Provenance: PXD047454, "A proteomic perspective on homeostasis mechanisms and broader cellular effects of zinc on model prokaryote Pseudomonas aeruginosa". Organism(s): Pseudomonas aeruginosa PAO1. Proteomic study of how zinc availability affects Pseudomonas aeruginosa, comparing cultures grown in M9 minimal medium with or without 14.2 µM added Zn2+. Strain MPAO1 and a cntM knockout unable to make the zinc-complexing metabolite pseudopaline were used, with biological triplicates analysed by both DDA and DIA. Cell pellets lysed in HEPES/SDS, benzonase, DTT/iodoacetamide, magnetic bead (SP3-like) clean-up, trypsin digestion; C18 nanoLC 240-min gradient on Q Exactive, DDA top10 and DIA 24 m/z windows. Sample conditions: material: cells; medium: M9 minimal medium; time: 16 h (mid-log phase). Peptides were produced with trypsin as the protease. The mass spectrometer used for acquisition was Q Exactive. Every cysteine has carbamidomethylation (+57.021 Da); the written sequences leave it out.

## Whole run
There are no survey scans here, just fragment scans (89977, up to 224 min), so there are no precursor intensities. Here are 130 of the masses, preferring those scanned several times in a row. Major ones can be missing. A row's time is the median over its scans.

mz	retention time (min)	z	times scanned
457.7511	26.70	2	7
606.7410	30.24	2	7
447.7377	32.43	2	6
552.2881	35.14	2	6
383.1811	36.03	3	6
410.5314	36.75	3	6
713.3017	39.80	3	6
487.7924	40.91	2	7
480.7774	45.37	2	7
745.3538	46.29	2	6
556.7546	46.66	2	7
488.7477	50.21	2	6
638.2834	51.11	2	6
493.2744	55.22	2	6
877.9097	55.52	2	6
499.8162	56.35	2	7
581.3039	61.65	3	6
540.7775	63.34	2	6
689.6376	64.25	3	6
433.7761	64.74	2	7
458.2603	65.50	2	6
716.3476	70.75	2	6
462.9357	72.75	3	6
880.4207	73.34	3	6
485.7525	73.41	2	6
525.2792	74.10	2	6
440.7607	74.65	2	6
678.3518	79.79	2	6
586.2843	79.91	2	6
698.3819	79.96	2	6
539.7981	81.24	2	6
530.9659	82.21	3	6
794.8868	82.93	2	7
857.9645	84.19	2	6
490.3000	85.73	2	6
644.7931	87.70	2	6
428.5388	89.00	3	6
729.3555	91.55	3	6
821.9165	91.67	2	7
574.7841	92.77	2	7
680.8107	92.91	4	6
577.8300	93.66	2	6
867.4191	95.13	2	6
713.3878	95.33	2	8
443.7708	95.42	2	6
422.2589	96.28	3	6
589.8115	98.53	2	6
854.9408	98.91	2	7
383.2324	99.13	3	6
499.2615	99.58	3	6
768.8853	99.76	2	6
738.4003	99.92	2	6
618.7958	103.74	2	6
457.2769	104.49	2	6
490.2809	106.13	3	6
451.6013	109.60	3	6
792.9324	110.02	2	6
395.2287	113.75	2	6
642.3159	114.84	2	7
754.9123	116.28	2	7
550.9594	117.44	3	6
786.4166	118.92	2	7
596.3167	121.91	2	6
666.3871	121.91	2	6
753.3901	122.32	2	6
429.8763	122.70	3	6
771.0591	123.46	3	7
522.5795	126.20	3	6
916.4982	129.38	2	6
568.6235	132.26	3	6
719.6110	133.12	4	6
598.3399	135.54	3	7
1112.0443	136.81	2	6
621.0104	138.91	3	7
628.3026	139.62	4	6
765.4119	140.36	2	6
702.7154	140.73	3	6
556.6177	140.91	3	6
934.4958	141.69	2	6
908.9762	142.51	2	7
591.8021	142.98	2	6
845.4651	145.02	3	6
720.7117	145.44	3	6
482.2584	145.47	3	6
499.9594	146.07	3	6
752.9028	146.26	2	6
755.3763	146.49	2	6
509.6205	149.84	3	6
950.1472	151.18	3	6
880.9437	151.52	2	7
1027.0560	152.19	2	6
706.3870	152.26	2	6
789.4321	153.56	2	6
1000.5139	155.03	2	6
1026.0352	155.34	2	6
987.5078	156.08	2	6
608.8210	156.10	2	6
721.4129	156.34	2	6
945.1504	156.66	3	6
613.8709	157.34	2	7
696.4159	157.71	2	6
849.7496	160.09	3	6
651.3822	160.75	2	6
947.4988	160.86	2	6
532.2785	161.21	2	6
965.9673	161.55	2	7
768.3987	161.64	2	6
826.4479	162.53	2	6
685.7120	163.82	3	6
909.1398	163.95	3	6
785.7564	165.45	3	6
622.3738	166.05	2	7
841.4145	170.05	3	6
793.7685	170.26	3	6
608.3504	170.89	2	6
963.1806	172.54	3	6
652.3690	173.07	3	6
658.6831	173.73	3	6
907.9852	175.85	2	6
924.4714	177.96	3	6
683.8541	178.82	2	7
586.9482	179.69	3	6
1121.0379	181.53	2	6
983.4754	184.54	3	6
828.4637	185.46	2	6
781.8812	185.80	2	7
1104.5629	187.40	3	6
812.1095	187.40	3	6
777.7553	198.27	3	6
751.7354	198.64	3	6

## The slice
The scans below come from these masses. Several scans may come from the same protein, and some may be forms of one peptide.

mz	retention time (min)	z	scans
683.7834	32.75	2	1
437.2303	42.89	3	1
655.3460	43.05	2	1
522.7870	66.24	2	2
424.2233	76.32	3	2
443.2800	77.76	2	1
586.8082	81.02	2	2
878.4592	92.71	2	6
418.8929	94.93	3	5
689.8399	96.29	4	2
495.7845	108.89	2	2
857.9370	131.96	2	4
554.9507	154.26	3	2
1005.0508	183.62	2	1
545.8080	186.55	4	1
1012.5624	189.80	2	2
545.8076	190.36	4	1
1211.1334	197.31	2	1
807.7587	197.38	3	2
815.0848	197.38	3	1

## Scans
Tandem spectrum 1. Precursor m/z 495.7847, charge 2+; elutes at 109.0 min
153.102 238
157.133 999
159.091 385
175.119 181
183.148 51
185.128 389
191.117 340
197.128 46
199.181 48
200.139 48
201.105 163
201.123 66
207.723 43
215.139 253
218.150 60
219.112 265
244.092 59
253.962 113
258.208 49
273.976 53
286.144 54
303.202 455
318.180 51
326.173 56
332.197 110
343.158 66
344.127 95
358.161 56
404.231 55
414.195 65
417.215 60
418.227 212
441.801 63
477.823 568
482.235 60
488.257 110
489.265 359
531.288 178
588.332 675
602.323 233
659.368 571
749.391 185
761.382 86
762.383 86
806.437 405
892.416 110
Annotation:
303.202 y(3) +GVK
418.227 y(4) +D
489.265 y(5) +A
588.332 y(6) +V
659.368 y(7) +A
806.437 y(8) +F
185.128 b(2) +AL
332.197 b(3) +F
157.133 a(2)
191.117 internal-FA-CO
219.112 internal-FA
244.092 internal-ADG
318.180 internal-FAV
343.158 internal-VADG
Candidate: ALFAVADGVK
Chance of being right: 99%
Protein: P-type Zn(2+) transporter (PA3690, Q9HXV0)

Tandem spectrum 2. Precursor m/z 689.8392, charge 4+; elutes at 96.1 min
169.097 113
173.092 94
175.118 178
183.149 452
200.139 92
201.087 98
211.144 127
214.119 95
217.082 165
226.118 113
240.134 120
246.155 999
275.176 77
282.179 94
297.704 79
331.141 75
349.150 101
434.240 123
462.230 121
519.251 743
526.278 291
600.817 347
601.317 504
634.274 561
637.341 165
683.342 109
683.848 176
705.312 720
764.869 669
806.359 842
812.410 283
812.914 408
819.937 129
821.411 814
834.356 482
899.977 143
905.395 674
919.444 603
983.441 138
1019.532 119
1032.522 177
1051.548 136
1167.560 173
Annotation:
175.118 y(1) +R
246.155 y(2) +A
462.230 y(4) +TD
519.251 y(5) +G
634.274 y(6) +D
705.312 y(7) +A
834.356 y(8) +E
905.395 y(9) +A
683.342 b(13)(2+)
764.869 b(14)(2+) +Y
821.411 b(15)(2+) +L
812.410 b(15)-H2O(2+)
173.092 internal-AE-CO
183.149 internal-LP-CO
201.087 internal-AE
211.144 internal-LP
217.082 internal-TD
226.118 internal-PQ
282.179 internal-PIA
683.848 b(13)(2+) iso1
812.914 b(15)-H2O(2+) iso1
Candidate: TGTITHGKPQQTDYLPIAEADGTDAR
Chance of being right: 90%
Protein: P-type Zn(2+) transporter (PA3690, Q9HXV0)
Apparently also in the isolation window: FSNLLSEENTAR/2 at m/z 690.84, with b(3) 349.150, y(7) 806.359, y(8) 919.444, y(9) 1032.522

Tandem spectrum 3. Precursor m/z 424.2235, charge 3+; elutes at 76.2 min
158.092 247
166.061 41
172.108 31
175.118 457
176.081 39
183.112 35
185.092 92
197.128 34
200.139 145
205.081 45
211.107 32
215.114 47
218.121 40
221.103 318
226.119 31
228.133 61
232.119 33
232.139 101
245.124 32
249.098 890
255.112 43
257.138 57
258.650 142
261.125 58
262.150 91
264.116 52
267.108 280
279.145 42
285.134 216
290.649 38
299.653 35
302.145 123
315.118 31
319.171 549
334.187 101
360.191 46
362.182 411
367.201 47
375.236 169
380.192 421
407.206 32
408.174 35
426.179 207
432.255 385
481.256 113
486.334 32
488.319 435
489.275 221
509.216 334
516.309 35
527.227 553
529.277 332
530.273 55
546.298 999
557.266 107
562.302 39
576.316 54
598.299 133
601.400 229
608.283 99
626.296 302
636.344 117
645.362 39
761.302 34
Annotation:
175.118 y(1) +R
232.139 y(2) +G
319.171 y(3) +S
432.255 y(4) +L
546.298 y(5) +N
645.362 y(6) +V
267.108 b(2) +EH
380.192 b(3) +I
527.227 b(4) +M[Oxidation]
264.116 b(4)(2+)
626.296 b(5) +V
158.092 y(1)-NH3
215.114 y(2)-NH3
302.145 y(3)-NH3
529.277 y(5)-NH3
562.302 y(10)-H2O(2+)
249.098 b(2)-H2O
362.182 b(3)-H2O
509.216 b(4)-H2O
255.112 b(4)-H2O(2+)
608.283 b(5)-H2O
598.299 a(5)
200.139 internal-NL-CO
228.133 internal-NL
261.125 internal-IM[Oxidation]
360.191 internal-IM[Oxidation]V
Candidate: EHIM[Oxidation]VVNLSGR
Chance of being right: 99%
Protein: Tryptophan synthase beta chain (trpB, P07345)

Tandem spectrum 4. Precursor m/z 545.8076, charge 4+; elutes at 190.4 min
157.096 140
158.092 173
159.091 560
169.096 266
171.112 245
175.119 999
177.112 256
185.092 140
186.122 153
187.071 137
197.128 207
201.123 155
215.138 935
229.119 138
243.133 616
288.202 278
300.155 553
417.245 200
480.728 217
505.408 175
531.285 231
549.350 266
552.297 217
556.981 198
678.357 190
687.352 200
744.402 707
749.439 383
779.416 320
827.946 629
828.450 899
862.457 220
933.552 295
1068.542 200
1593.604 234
Annotation:
175.119 y(1) +R
549.350 y(4) +VFK
749.439 y(6) +AE
933.552 y(8) +AL
687.352 y(12)(2+)
779.416 y(14)(2+) +AL
827.946 y(15)(2+) +P
552.297 y(15)(3+)
243.133 b(2) +LE
300.155 b(3) +G
158.092 y(1)-NH3
678.357 y(12)-H2O(2+)
215.138 a(2)
169.096 internal-PA
171.112 internal-GI
187.071 internal-EG
201.123 internal-EV-CO
229.119 internal-EV
828.450 y(15)(2+) iso1
Candidate: LEGIIPALESSHALAEVFKR
Chance of being right: 90%
Protein: Tryptophan synthase beta chain (trpB, P07345)

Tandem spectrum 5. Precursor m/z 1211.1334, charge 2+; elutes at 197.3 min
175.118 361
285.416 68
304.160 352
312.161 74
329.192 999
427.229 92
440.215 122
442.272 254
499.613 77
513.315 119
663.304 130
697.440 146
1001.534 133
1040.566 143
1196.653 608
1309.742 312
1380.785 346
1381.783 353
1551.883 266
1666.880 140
Annotation:
175.118 y(1) +R
329.192 y(3) +PG
442.272 y(4) +L
513.315 y(5) +A
697.440 y(7) +LA
1040.566 y(10) +VED
1196.653 y(12) +GV
1309.742 y(13) +L
1380.785 y(14) +A
427.229 b(5)
312.161 y(3)-NH3
1381.783 y(14) iso1
Candidate: AVANAAEEDGLALGVVEDLAALPGR
Chance of being right: 90%
Protein: P-type Zn(2+) transporter (PA3690, Q9HXV0)

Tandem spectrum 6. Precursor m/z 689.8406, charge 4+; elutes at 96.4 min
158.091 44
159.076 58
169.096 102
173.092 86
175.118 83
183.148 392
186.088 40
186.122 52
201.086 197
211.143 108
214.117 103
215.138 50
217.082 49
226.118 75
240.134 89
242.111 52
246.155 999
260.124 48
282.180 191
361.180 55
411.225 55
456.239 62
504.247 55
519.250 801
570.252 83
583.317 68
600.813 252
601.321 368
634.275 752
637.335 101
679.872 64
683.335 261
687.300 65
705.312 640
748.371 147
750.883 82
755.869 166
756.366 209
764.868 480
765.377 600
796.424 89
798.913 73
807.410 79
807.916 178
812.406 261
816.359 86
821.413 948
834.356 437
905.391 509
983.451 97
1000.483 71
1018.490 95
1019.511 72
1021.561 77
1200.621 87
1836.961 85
The same precursor as scan 2 and at about the same time. Recurring here: that scan's b(15)(2+), y(1), y(2), y(5), y(6), y(7), y(8) and y(9).
Annotation:
175.118 y(1) +R
246.155 y(2) +A
361.180 y(3) +D
519.250 y(5) +GT
634.275 y(6) +D
705.312 y(7) +A
834.356 y(8) +E
905.391 y(9) +A
159.076 b(2) +TG
260.124 b(3) +T
796.424 b(8)
683.335 b(13)(2+)
764.868 b(14)(2+) +Y
821.413 b(15)(2+) +L
158.091 y(1)-NH3
687.300 y(7)-H2O
242.111 b(3)-H2O
456.239 b(5)-H2O
755.869 b(14)-H2O(2+)
812.406 b(15)-H2O(2+)
173.092 internal-AE-CO
183.148 internal-LP-CO
186.122 internal-GK
201.086 internal-AE
211.143 internal-LP
215.138 internal-TI
217.082 internal-TD
226.118 internal-PQ
282.180 internal-PIA
411.225 internal-PIAE
570.252 internal-PQQTD
756.366 b(14)-H2O(2+) iso1
765.377 b(14)(2+) iso1
Candidate: TGTITHGKPQQTDYLPIAEADGTDAR
Chance of being right: 99%
Protein: P-type Zn(2+) transporter (PA3690, Q9HXV0)

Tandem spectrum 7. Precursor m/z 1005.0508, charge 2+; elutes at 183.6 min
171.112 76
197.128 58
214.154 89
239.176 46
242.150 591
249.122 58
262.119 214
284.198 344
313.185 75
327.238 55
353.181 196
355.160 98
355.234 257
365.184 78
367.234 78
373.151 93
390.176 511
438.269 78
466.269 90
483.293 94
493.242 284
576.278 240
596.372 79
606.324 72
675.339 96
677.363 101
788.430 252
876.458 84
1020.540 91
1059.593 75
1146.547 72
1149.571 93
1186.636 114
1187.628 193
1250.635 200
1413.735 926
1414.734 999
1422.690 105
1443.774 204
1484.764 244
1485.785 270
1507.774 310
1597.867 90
Annotation:
576.278 y(5)
675.339 y(6) +V
788.430 y(7) +L
1059.593 y(10) +ATV
1187.628 y(11) +Q
1413.735 y(13) +PE
1484.764 y(14) +A
1597.867 y(15) +L
171.112 b(2) +GL
284.198 b(3) +L
596.372 b(6) +QLA
313.185 internal-QLA
355.160 internal-PEQ
355.234 internal-LLQ
373.151 internal-GEW
1414.734 y(13) iso1
Candidate: GLLQLAPEQATVLVGGEWK
Chance of being right: 90%
Protein: P-type Zn(2+) transporter (PA3690, Q9HXV0)
Apparently also in the isolation window: FNQIGSLTETLEAIQM[Oxidation]AK/2 at m/z 1005.51, with b(2) 262.119, y(3) 365.184, b(3) 390.176, y(4) 493.242, y(5) 606.324, y(6) 677.363, y(9) 1020.540, y(11) 1250.635, y(14) 1507.774

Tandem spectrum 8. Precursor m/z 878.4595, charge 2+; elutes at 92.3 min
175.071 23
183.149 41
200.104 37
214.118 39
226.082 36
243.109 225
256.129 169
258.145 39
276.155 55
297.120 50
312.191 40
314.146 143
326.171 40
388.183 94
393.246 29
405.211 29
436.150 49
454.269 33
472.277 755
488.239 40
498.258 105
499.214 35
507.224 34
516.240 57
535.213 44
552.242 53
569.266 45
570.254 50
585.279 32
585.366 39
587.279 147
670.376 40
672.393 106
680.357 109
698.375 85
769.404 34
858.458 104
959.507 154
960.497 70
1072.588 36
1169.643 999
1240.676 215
Annotation:
276.155 y(2) +EK
472.277 y(4) +PV
585.366 y(5) +L
672.393 y(6) +S
858.458 y(8) +GE
959.507 y(9) +T
1072.588 y(10) +I
1169.643 y(11) +P
1240.676 y(12) +A
175.071 b(2) +SS
388.183 b(4) +VN
516.240 b(5) +Q
587.279 b(6) +A
258.145 y(2)-H2O
454.269 y(4)-H2O
256.129 b(3)-H2O
499.214 b(5)-NH3
569.266 b(6)-H2O
570.254 b(6)-NH3
200.104 internal-QA
214.118 internal-VN
243.109 internal-NQ
312.191 internal-PIT
314.146 internal-NQA
326.171 internal-PVE
498.258 internal-PITGE
Candidate: SSVNQAPITGESLPVEK
Chance of being right: 99%
Protein: P-type Zn(2+) transporter (PA3690, Q9HXV0)

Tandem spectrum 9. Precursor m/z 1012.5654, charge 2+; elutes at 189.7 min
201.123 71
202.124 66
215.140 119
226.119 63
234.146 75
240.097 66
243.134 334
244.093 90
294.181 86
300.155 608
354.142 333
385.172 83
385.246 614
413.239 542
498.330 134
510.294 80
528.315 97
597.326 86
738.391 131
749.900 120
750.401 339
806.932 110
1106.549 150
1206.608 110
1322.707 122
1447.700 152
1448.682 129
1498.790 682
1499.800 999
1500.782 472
Relative to scan 4, the neutral mass is about 156.09 Da lighter. The peaks in common include scan 4's b(2) and b(3). Shifted by that mass, divided by the ion's charge: scan 4's y(15)(2+) to 749.900 (y(14)(2+) here).
Annotation:
294.181 y(2) +FK
1498.790 y(14)
749.900 y(14)(2+)
243.134 b(2) +LE
300.155 b(3) +G
413.239 b(4) +I
215.140 a(2)
385.246 a(4)
1499.800 y(14) iso1
Candidate: LEGIIPALESSHALAEVFK
Chance of being right: 75%
Protein: Tryptophan synthase beta chain (trpB, P07345), if the peptide is right

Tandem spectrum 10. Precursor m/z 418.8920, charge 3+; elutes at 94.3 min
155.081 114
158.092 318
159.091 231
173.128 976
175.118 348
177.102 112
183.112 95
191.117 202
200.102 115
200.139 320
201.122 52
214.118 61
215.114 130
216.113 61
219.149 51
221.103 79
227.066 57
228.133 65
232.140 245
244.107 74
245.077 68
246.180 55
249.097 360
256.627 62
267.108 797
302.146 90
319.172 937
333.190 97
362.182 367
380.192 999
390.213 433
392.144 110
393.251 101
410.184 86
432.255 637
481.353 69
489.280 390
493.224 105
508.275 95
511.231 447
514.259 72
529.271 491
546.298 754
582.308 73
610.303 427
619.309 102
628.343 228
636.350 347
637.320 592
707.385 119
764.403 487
Relative to scan 3, this peptide measures about 15.99 Da lighter. Shared peaks include scan 3's b(2), b(3), y(1), y(2), y(3), y(4) and y(5). Moved by the same mass: that scan's b(4) to 511.231, b(5) to 610.303.
Annotation:
175.118 y(1) +R
232.140 y(2) +G
319.172 y(3) +S
432.255 y(4) +L
546.298 y(5) +N
267.108 b(2) +EH
380.192 b(3) +I
511.231 b(4) +M
610.303 b(5) +V
158.092 y(1)-NH3
215.114 y(2)-NH3
302.146 y(3)-NH3
529.271 y(5)-NH3
628.343 y(6)-NH3
249.097 b(2)-H2O
362.182 b(3)-H2O
493.224 b(4)-H2O
582.308 a(5)
173.128 internal-LS-CO
183.112 internal-LS-H2O
200.139 internal-NL-CO
201.122 internal-LS
214.118 internal-VN
228.133 internal-NL
Candidate: EHIMVVNLSGR
Chance of being right: 99%
Protein: Tryptophan synthase beta chain (trpB, P07345)

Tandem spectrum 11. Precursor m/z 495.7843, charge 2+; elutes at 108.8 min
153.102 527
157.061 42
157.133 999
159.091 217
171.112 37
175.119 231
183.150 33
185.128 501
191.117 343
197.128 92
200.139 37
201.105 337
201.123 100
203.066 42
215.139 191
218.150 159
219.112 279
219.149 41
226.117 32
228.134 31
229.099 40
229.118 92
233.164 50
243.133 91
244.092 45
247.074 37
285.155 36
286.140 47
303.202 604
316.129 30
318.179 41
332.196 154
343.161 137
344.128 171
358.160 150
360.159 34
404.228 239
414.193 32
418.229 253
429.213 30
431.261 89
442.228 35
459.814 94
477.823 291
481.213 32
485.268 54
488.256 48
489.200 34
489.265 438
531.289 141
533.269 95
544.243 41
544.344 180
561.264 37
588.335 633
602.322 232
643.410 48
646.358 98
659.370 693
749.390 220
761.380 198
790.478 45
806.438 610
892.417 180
The same precursor as scan 1 and at about the same time. The peaks in common include that scan's b(2), b(3), y(3), y(4), y(5), y(6), y(7) and y(8).
Annotation:
303.202 y(3) +GVK
418.229 y(4) +D
489.265 y(5) +A
588.335 y(6) +V
659.370 y(7) +A
806.438 y(8) +F
185.128 b(2) +AL
332.196 b(3) +F
157.133 a(2)
171.112 internal-AV
191.117 internal-FA-CO
219.112 internal-FA
244.092 internal-ADG
286.140 internal-VAD
318.179 internal-FAV
343.161 internal-VADG
431.261 internal-LFAV
Candidate: ALFAVADGVK
Chance of being right: 99%
Protein: P-type Zn(2+) transporter (PA3690, Q9HXV0)

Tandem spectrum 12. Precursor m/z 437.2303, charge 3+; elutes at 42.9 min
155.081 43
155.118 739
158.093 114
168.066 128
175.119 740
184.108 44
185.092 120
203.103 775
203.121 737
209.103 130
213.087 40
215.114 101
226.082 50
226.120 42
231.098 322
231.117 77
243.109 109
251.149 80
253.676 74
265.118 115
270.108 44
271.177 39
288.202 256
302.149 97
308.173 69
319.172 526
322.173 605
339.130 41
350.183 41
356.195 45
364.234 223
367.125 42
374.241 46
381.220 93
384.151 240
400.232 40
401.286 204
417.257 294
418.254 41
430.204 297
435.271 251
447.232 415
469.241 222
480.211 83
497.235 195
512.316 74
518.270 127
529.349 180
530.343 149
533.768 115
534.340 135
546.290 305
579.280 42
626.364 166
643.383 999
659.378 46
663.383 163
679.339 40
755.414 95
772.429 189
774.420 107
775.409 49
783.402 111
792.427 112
Annotation:
175.119 y(1) +R
319.172 y(3) +GS
447.232 y(4) +Q
518.270 y(5) +A
364.234 b(3) +IIH
435.271 b(4) +A
534.340 b(5) +V
663.383 b(6) +E
792.427 b(7) +E
158.093 y(1)-NH3
302.149 y(3)-NH3
430.204 y(4)-NH3
215.114 y(4)-H2O(2+)
417.257 b(4)-H2O
774.420 b(7)-H2O
308.173 internal-HAV
Candidate: IIHAVEEAQGSR
Chance of being right: 90%
Protein: P-type Zn(2+) transporter (PA3690, Q9HXV0)

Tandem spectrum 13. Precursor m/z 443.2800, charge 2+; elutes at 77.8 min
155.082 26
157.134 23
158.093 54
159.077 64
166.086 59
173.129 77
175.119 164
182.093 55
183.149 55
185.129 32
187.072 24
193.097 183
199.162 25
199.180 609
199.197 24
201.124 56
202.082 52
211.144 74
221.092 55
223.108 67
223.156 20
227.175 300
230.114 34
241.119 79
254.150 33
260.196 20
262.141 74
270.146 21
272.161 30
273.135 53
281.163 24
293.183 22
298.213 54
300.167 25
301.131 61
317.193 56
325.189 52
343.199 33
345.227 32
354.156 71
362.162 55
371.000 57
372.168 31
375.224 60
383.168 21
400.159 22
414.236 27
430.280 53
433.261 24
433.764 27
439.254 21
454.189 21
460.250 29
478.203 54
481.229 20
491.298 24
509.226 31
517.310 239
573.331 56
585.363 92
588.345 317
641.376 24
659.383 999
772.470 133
Annotation:
175.119 y(1) +R
317.193 y(3) +AA
430.280 y(4) +L
517.310 y(5) +S
588.345 y(6) +A
659.383 y(7) +A
772.470 y(8) +L
227.175 b(2) +LL
298.213 b(3) +A
158.093 y(1)-NH3
300.167 y(3)-NH3
641.376 y(7)-H2O
199.180 a(2)
157.134 internal-LA-CO
159.077 internal-AS
173.129 internal-SL-CO
185.129 internal-LA
201.124 internal-SL
230.114 internal-AAS
254.150 internal-ASL-H2O
272.161 internal-ASL
343.199 internal-LAAS
Candidate: LLAASLAAR
Chance of being right: 99%
Protein: P-type Zn(2+) transporter (PA3690, Q9HXV0)

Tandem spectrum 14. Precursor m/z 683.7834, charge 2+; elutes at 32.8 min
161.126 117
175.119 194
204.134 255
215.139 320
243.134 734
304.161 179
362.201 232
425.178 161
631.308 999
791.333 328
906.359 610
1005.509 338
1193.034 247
Annotation:
175.119 y(1) +R
304.161 y(2) +E
631.308 y(5) +PTE
791.333 y(6) +C
906.359 y(7) +D
243.134 b(2) +IE
215.139 a(2)
Candidate: IEAM[Oxidation]DCPTEER
Chance of being right: 99%
Protein: P-type Zn(2+) transporter (PA3690, Q9HXV0)

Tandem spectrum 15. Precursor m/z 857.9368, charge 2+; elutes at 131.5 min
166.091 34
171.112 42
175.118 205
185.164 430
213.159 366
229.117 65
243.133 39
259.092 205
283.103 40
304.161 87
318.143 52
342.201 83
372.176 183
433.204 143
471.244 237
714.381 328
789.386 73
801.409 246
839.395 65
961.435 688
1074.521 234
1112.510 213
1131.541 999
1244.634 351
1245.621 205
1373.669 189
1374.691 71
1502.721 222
Annotation:
175.118 y(1) +R
304.161 y(2) +E
433.204 y(3) +E
714.381 y(6) +PAL
801.409 y(7) +S
961.435 y(8) +C
1074.521 y(9) +L
1131.541 y(10) +G
1244.634 y(11) +L
1373.669 y(12) +E
1502.721 y(13) +E
213.159 b(2) +LV
342.201 b(3) +E
471.244 b(4) +E
185.164 a(2)
171.112 internal-LG
229.117 internal-VE
243.133 internal-EL
259.092 internal-EE
372.176 internal-EEL
Candidate: LVEELGLCSPALEER
Chance of being right: 99%
Protein: P-type Zn(2+) transporter (PA3690, Q9HXV0)

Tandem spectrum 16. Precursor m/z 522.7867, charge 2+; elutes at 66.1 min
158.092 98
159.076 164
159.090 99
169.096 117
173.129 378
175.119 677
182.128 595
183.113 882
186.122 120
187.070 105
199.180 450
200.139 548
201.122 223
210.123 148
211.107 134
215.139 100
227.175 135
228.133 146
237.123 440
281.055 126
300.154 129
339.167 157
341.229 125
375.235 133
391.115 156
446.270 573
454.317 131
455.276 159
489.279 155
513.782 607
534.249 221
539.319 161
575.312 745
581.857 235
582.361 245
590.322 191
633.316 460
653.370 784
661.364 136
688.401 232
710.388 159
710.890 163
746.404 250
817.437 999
Annotation:
175.119 y(1) +R
375.235 y(3) +TV
446.270 y(4) +A
575.312 y(5) +E
688.401 y(6) +L
817.437 y(7) +E
228.133 b(2) +QV
158.092 y(1)-NH3
210.123 b(2)-H2O
211.107 b(2)-NH3
339.167 b(3)-H2O
200.139 a(2)
513.782 p-H2O(2+)
173.129 internal-TV-CO
183.113 internal-TV-H2O
201.122 internal-TV
Candidate: QVELEATVR
Chance of being right: 99%
Protein: P-type Zn(2+) transporter (PA3690, Q9HXV0)

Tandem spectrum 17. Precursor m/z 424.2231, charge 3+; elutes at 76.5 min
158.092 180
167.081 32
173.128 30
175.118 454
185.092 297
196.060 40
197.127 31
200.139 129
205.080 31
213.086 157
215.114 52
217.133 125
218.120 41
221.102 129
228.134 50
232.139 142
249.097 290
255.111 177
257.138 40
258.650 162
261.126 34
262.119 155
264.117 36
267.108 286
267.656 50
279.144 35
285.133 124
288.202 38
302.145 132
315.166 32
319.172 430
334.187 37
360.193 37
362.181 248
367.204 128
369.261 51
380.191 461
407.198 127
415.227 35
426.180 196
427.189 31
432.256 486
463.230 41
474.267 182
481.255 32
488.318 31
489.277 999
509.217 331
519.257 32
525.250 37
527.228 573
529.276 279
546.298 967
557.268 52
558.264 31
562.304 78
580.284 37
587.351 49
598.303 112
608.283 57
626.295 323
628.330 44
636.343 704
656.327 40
The same precursor as scan 3 and at about the same time. Shared peaks include scan 3's b(4), b(4)(2+), b(5), y(1), y(2), y(3), y(4) and y(5).
Annotation:
175.118 y(1) +R
232.139 y(2) +G
319.172 y(3) +S
432.256 y(4) +L
546.298 y(5) +N
267.108 b(2) +EH
380.191 b(3) +I
527.228 b(4) +M[Oxidation]
264.117 b(4)(2+)
626.295 b(5) +V
158.092 y(1)-NH3
215.114 y(2)-NH3
302.145 y(3)-NH3
415.227 y(4)-NH3
529.276 y(5)-NH3
562.304 y(10)-H2O(2+)
249.097 b(2)-H2O
362.181 b(3)-H2O
463.230 b(4)-CH4SO
509.217 b(4)-H2O
255.111 b(4)-H2O(2+)
608.283 b(5)-H2O
598.303 a(5)
200.139 internal-NL-CO
228.134 internal-NL
261.126 internal-IM[Oxidation]
315.166 internal-NLS
360.193 internal-IM[Oxidation]V
Candidate: EHIM[Oxidation]VVNLSGR
Chance of being right: 99%
Protein: Tryptophan synthase beta chain (trpB, P07345)

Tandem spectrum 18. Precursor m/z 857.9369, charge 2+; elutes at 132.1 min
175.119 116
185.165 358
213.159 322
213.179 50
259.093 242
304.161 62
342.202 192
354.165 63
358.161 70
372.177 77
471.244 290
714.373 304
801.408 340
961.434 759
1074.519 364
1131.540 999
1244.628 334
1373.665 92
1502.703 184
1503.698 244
Same precursor as scan 15. Recurring here: that scan's y(6), y(7), y(8), y(9), y(10), y(11), y(12) and y(13).
Annotation:
175.119 y(1) +R
304.161 y(2) +E
714.373 y(6)
801.408 y(7) +S
961.434 y(8) +C
1074.519 y(9) +L
1131.540 y(10) +G
1244.628 y(11) +L
1373.665 y(12) +E
1502.703 y(13) +E
213.159 b(2) +LV
342.202 b(3) +E
471.244 b(4) +E
185.165 a(2)
259.093 internal-EE
354.165 internal-EEL-H2O
358.161 internal-VEE
372.177 internal-EEL
1503.698 y(13) iso1
Candidate: LVEELGLCSPALEER
Chance of being right: 99%
Protein: P-type Zn(2+) transporter (PA3690, Q9HXV0)

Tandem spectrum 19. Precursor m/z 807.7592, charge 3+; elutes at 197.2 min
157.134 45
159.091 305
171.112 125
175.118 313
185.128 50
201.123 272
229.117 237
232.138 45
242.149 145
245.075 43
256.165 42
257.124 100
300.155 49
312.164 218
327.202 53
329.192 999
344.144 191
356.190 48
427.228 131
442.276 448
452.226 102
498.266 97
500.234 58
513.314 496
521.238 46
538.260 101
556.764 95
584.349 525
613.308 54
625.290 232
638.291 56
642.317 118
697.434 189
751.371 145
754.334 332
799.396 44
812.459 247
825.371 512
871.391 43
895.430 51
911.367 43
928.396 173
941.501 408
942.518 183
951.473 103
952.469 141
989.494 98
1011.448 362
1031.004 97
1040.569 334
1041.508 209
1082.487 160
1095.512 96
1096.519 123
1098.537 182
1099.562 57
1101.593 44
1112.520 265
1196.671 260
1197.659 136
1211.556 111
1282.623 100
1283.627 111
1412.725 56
Same neutral mass as scan 5, in a different charge state and at about the same time. Recurring here: that scan's b(5), y(1), y(3), y(4), y(5), y(7) and y(10).
Annotation:
175.118 y(1) +R
232.138 y(2) +G
329.192 y(3) +P
442.276 y(4) +L
513.314 y(5) +A
584.349 y(6) +A
697.434 y(7) +L
812.459 y(8) +D
941.501 y(9) +E
1040.569 y(10) +V
171.112 b(2) +AV
242.149 b(3) +A
356.190 b(4) +N
427.228 b(5) +A
498.266 b(6) +A
928.396 b(10)
1112.520 b(12) +LA
1282.623 b(14) +LG
312.164 y(3)-NH3
911.367 b(10)-NH3
157.134 internal-LA-CO
185.128 internal-LA
201.123 internal-VE-CO
229.117 internal-VE
245.075 internal-ED
256.165 internal-GVV
257.124 internal-ANA
300.155 internal-DLA
344.144 internal-VED
1283.627 b(14) iso1
Candidate: AVANAAEEDGLALGVVEDLAALPGR
Chance of being right: 99%
Protein: P-type Zn(2+) transporter (PA3690, Q9HXV0)

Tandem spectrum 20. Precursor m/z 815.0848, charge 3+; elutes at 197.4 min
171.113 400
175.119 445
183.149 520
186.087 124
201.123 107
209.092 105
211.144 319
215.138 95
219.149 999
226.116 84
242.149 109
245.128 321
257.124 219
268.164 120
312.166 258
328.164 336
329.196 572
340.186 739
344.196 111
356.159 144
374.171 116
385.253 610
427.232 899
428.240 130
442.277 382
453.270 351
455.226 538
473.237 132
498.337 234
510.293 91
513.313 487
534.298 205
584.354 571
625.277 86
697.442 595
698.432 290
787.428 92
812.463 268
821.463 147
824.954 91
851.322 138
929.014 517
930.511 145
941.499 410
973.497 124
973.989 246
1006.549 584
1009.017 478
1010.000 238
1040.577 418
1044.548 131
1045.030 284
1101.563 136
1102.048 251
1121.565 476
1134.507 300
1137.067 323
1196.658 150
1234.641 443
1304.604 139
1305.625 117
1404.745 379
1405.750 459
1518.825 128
Against scan 19, the neutral mass is about 21.98 Da heavier. The peaks in common include that scan's y(3), y(4), y(5), y(6), y(7), y(8), y(9) and y(10). Moved by the same mass: that scan's b(12) to 1134.507, b(14) to 1304.604.
Annotation:
175.119 y(1) +R
329.196 y(3) +PG
442.277 y(4) +L
513.313 y(5) +A
584.354 y(6) +A
697.442 y(7) +L
812.463 y(8) +D
941.499 y(9) +E
1040.577 y(10) +V
1196.658 y(12) +GV
973.497 y(19)(2+)
1009.017 y(20)(2+) +A
1044.548 y(21)(2+) +A
1101.563 y(22)(2+) +N
1137.067 y(23)(2+) +A
171.113 b(2) +AV
242.149 b(3) +A
427.232 b(5) +NA
1134.507 b(12)
1304.604 b(14) +LG
312.166 y(3)-NH3
824.954 y(17)-NH3(2+)
257.124 internal-ANA
268.164 internal-LPG
328.164 internal-ANAA
Candidate: AVANAAEEDGLALGVVEDLAALPGR + a sodium ion in place of a proton (+21.982 Da) (site open)
Chance of being right: 90%
Protein: P-type Zn(2+) transporter (PA3690, Q9HXV0)

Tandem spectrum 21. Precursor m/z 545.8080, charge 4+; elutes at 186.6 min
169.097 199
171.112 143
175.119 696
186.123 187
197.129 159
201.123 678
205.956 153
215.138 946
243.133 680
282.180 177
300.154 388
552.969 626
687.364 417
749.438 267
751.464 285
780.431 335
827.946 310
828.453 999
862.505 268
Same precursor as scan 4, but 4 min earlier. Recurring here: scan 4's b(2), b(3), y(1), y(12)(2+) and y(15)(2+).
Annotation:
175.119 y(1) +R
862.505 y(7)
687.364 y(12)(2+)
827.946 y(15)(2+) +PAL
243.133 b(2) +LE
300.154 b(3) +G
215.138 a(2)
169.097 internal-PA
171.112 internal-GI
282.180 internal-IPA
Candidate: LEGIIPALESSHALAEVFKR
Chance of being right: 90%
Protein: Tryptophan synthase beta chain (trpB, P07345)

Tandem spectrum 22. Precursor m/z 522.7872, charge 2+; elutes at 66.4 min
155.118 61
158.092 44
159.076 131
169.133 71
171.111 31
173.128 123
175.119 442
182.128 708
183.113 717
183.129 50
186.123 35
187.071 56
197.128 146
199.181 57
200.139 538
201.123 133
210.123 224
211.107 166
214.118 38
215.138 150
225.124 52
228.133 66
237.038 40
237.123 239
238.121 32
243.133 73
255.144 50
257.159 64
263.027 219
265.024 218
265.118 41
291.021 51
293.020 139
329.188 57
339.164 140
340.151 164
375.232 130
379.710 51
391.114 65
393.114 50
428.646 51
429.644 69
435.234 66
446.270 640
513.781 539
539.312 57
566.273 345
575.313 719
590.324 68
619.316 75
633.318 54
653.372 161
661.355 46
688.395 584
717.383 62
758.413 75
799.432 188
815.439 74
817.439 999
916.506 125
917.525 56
Same precursor as scan 16 and at about the same time. Shared peaks include scan 16's b(2), y(1), y(3), y(4), y(5), y(6) and y(7).
Annotation:
175.119 y(1) +R
375.232 y(3) +TV
446.270 y(4) +A
575.313 y(5) +E
688.395 y(6) +L
817.439 y(7) +E
916.506 y(8) +V
228.133 b(2) +QV
158.092 y(1)-NH3
257.159 y(2)-NH3
799.432 y(7)-H2O
210.123 b(2)-H2O
211.107 b(2)-NH3
339.164 b(3)-H2O
340.151 b(3)-NH3
200.139 a(2)
513.781 p-H2O(2+)
173.128 internal-TV-CO
183.113 internal-TV-H2O
201.123 internal-TV
215.138 internal-EL-CO
225.124 internal-EL-H2O
243.133 internal-EL
Candidate: QVELEATVR
Chance of being right: 99%
Protein: P-type Zn(2+) transporter (PA3690, Q9HXV0)

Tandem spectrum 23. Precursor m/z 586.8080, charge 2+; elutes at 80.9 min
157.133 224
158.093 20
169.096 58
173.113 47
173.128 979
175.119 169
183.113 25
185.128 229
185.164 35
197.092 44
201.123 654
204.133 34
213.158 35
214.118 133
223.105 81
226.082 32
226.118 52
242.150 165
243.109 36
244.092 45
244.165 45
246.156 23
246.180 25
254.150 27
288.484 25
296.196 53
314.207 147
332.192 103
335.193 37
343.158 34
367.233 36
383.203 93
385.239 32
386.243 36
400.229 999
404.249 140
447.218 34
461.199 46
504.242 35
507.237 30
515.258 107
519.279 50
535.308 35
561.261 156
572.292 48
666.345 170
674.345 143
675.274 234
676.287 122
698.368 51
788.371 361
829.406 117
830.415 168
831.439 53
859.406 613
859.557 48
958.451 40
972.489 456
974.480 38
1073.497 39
Annotation:
175.119 y(1) +R
400.229 y(3) +PQ
515.258 y(4) +D
788.371 y(6) +LC
859.406 y(7) +A
972.489 y(8) +I
201.123 b(2) +TV
314.207 b(3) +I
385.239 b(4) +A
158.093 y(1)-NH3
383.203 y(3)-NH3
183.113 b(2)-H2O
296.196 b(3)-H2O
367.233 b(4)-H2O
173.128 a(2)
157.133 internal-IA-CO
185.128 internal-IA
185.164 internal-VI-CO
213.158 internal-VI
226.118 internal-PQ
Candidate: TVIALCDPQR
Chance of being right: 99%
Protein: P-type Zn(2+) transporter (PA3690, Q9HXV0)
Apparently also in the isolation window: VNEYFDGTVK/2 at m/z 586.28, with b(2) 214.118, y(2) 246.180, b(3) 343.158, y(4) 404.249, y(5) 519.279, y(6) 666.345, y(7) 829.406, y(8) 958.451

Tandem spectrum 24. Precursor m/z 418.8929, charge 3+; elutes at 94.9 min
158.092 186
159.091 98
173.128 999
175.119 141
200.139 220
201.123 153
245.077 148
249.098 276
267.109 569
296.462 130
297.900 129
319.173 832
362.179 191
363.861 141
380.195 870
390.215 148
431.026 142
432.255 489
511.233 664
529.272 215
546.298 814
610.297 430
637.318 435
Same precursor as scan 10. Recurring here: scan 10's b(2), b(3), b(4), b(5), y(1), y(3), y(4) and y(5).
Annotation:
175.119 y(1) +R
319.173 y(3) +SG
432.255 y(4) +L
546.298 y(5) +N
267.109 b(2) +EH
380.195 b(3) +I
511.233 b(4) +M
610.297 b(5) +V
158.092 y(1)-NH3
529.272 y(5)-NH3
249.098 b(2)-H2O
362.179 b(3)-H2O
173.128 internal-LS-CO
201.123 internal-LS
Candidate: EHIMVVNLSGR
Chance of being right: 99%
Protein: Tryptophan synthase beta chain (trpB, P07345)

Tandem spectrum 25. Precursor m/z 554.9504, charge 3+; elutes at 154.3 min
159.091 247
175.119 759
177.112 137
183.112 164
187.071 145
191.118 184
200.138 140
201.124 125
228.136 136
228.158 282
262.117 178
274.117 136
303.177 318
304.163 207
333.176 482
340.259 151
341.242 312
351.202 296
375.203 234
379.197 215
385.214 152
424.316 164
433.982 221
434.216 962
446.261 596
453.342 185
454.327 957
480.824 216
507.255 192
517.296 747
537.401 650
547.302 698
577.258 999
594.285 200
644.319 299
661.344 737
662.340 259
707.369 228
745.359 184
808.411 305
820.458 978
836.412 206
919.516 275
Annotation:
175.119 y(1) +R
303.177 y(2) +Q
434.216 y(3) +M
547.302 y(4) +L
661.344 y(5) +N
808.411 y(6) +F
644.319 y(5)-NH3
379.197 b(4)-NH3
507.255 b(5)-H2O
594.285 b(6)-H2O
707.369 b(7)-H2O
836.412 b(8)-H2O
375.203 internal-FNL
Candidate: QPAVESLEFNLMQR isolated at M+1
Chance of being right: 90%
Protein: P-type Zn(2+) transporter (PA3690, Q9HXV0)

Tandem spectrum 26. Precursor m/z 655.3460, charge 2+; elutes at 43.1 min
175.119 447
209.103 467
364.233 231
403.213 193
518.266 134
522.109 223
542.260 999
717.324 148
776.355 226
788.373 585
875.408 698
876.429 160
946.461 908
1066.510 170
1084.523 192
The same neutral mass as scan 12, at another charge and at about the same time. Recurring here: scan 12's b(3), y(1) and y(5).
Annotation:
175.119 y(1) +R
518.266 y(5)
776.355 y(7) +EE
875.408 y(8) +V
946.461 y(9) +A
542.260 y(10)(2+) +H
364.233 b(3) +IIH
209.103 internal-HA
Candidate: IIHAVEEAQGSR
Chance of being right: 99%
Protein: P-type Zn(2+) transporter (PA3690, Q9HXV0)

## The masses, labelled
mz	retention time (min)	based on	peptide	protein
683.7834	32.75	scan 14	IEAM[Oxidation]DCPTEER	P-type Zn(2+) transporter (Q9HXV0)
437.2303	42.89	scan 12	IIHAVEEAQGSR	P-type Zn(2+) transporter (Q9HXV0)
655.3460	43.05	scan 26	IIHAVEEAQGSR	P-type Zn(2+) transporter (Q9HXV0)
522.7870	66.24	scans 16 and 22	QVELEATVR	P-type Zn(2+) transporter (Q9HXV0)
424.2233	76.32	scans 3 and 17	EHIM[Oxidation]VVNLSGR	trpB
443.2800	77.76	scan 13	LLAASLAAR	P-type Zn(2+) transporter (Q9HXV0)
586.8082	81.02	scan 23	TVIALCDPQR	P-type Zn(2+) transporter (Q9HXV0)
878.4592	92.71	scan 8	SSVNQAPITGESLPVEK	P-type Zn(2+) transporter (Q9HXV0)
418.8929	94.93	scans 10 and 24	EHIMVVNLSGR	trpB
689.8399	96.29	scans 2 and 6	TGTITHGKPQQTDYLPIAEADGTDAR	P-type Zn(2+) transporter (Q9HXV0)
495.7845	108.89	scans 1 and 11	ALFAVADGVK	P-type Zn(2+) transporter (Q9HXV0)
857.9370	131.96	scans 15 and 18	LVEELGLCSPALEER	P-type Zn(2+) transporter (Q9HXV0)
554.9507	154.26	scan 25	QPAVESLEFNLMQR isolated at M+1	P-type Zn(2+) transporter (Q9HXV0)
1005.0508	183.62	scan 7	GLLQLAPEQATVLVGGEWK	P-type Zn(2+) transporter (Q9HXV0)
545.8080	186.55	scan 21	LEGIIPALESSHALAEVFKR	trpB
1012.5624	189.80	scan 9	LEGIIPALESSHALAEVFK (uncertain)	trpB, if the peptide is right
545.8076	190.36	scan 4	LEGIIPALESSHALAEVFKR	trpB
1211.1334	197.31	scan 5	AVANAAEEDGLALGVVEDLAALPGR	P-type Zn(2+) transporter (Q9HXV0)
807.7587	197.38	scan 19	AVANAAEEDGLALGVVEDLAALPGR	P-type Zn(2+) transporter (Q9HXV0)
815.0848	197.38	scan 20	AVANAAEEDGLALGVVEDLAALPGR with a sodium ion in place of a proton (+21.982 Da) (unlocalised)	P-type Zn(2+) transporter (Q9HXV0)

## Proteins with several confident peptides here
- Scans 1, 2, 5, 6, 7, 8, 11, 12, 13, 14, 15, 16, 18, 19, 20, 22, 23, 25 and 26: 12 peptides of P-type Zn(2+) transporter (PA3690, Q9HXV0). These scans cover residues 48-58, 67-80, 229-247, 253-261, 279-295, 328-339, 437-471, 479-503, 521-535, 545-554 and 557-566 of its 740 residues.
- Scans 3, 4, 10, 17, 21 and 24: 2 peptides of Tryptophan synthase beta chain (trpB, P07345). These scans cover residues 348-367 and 374-384 of its 402 residues. Scan 9 may belong here too.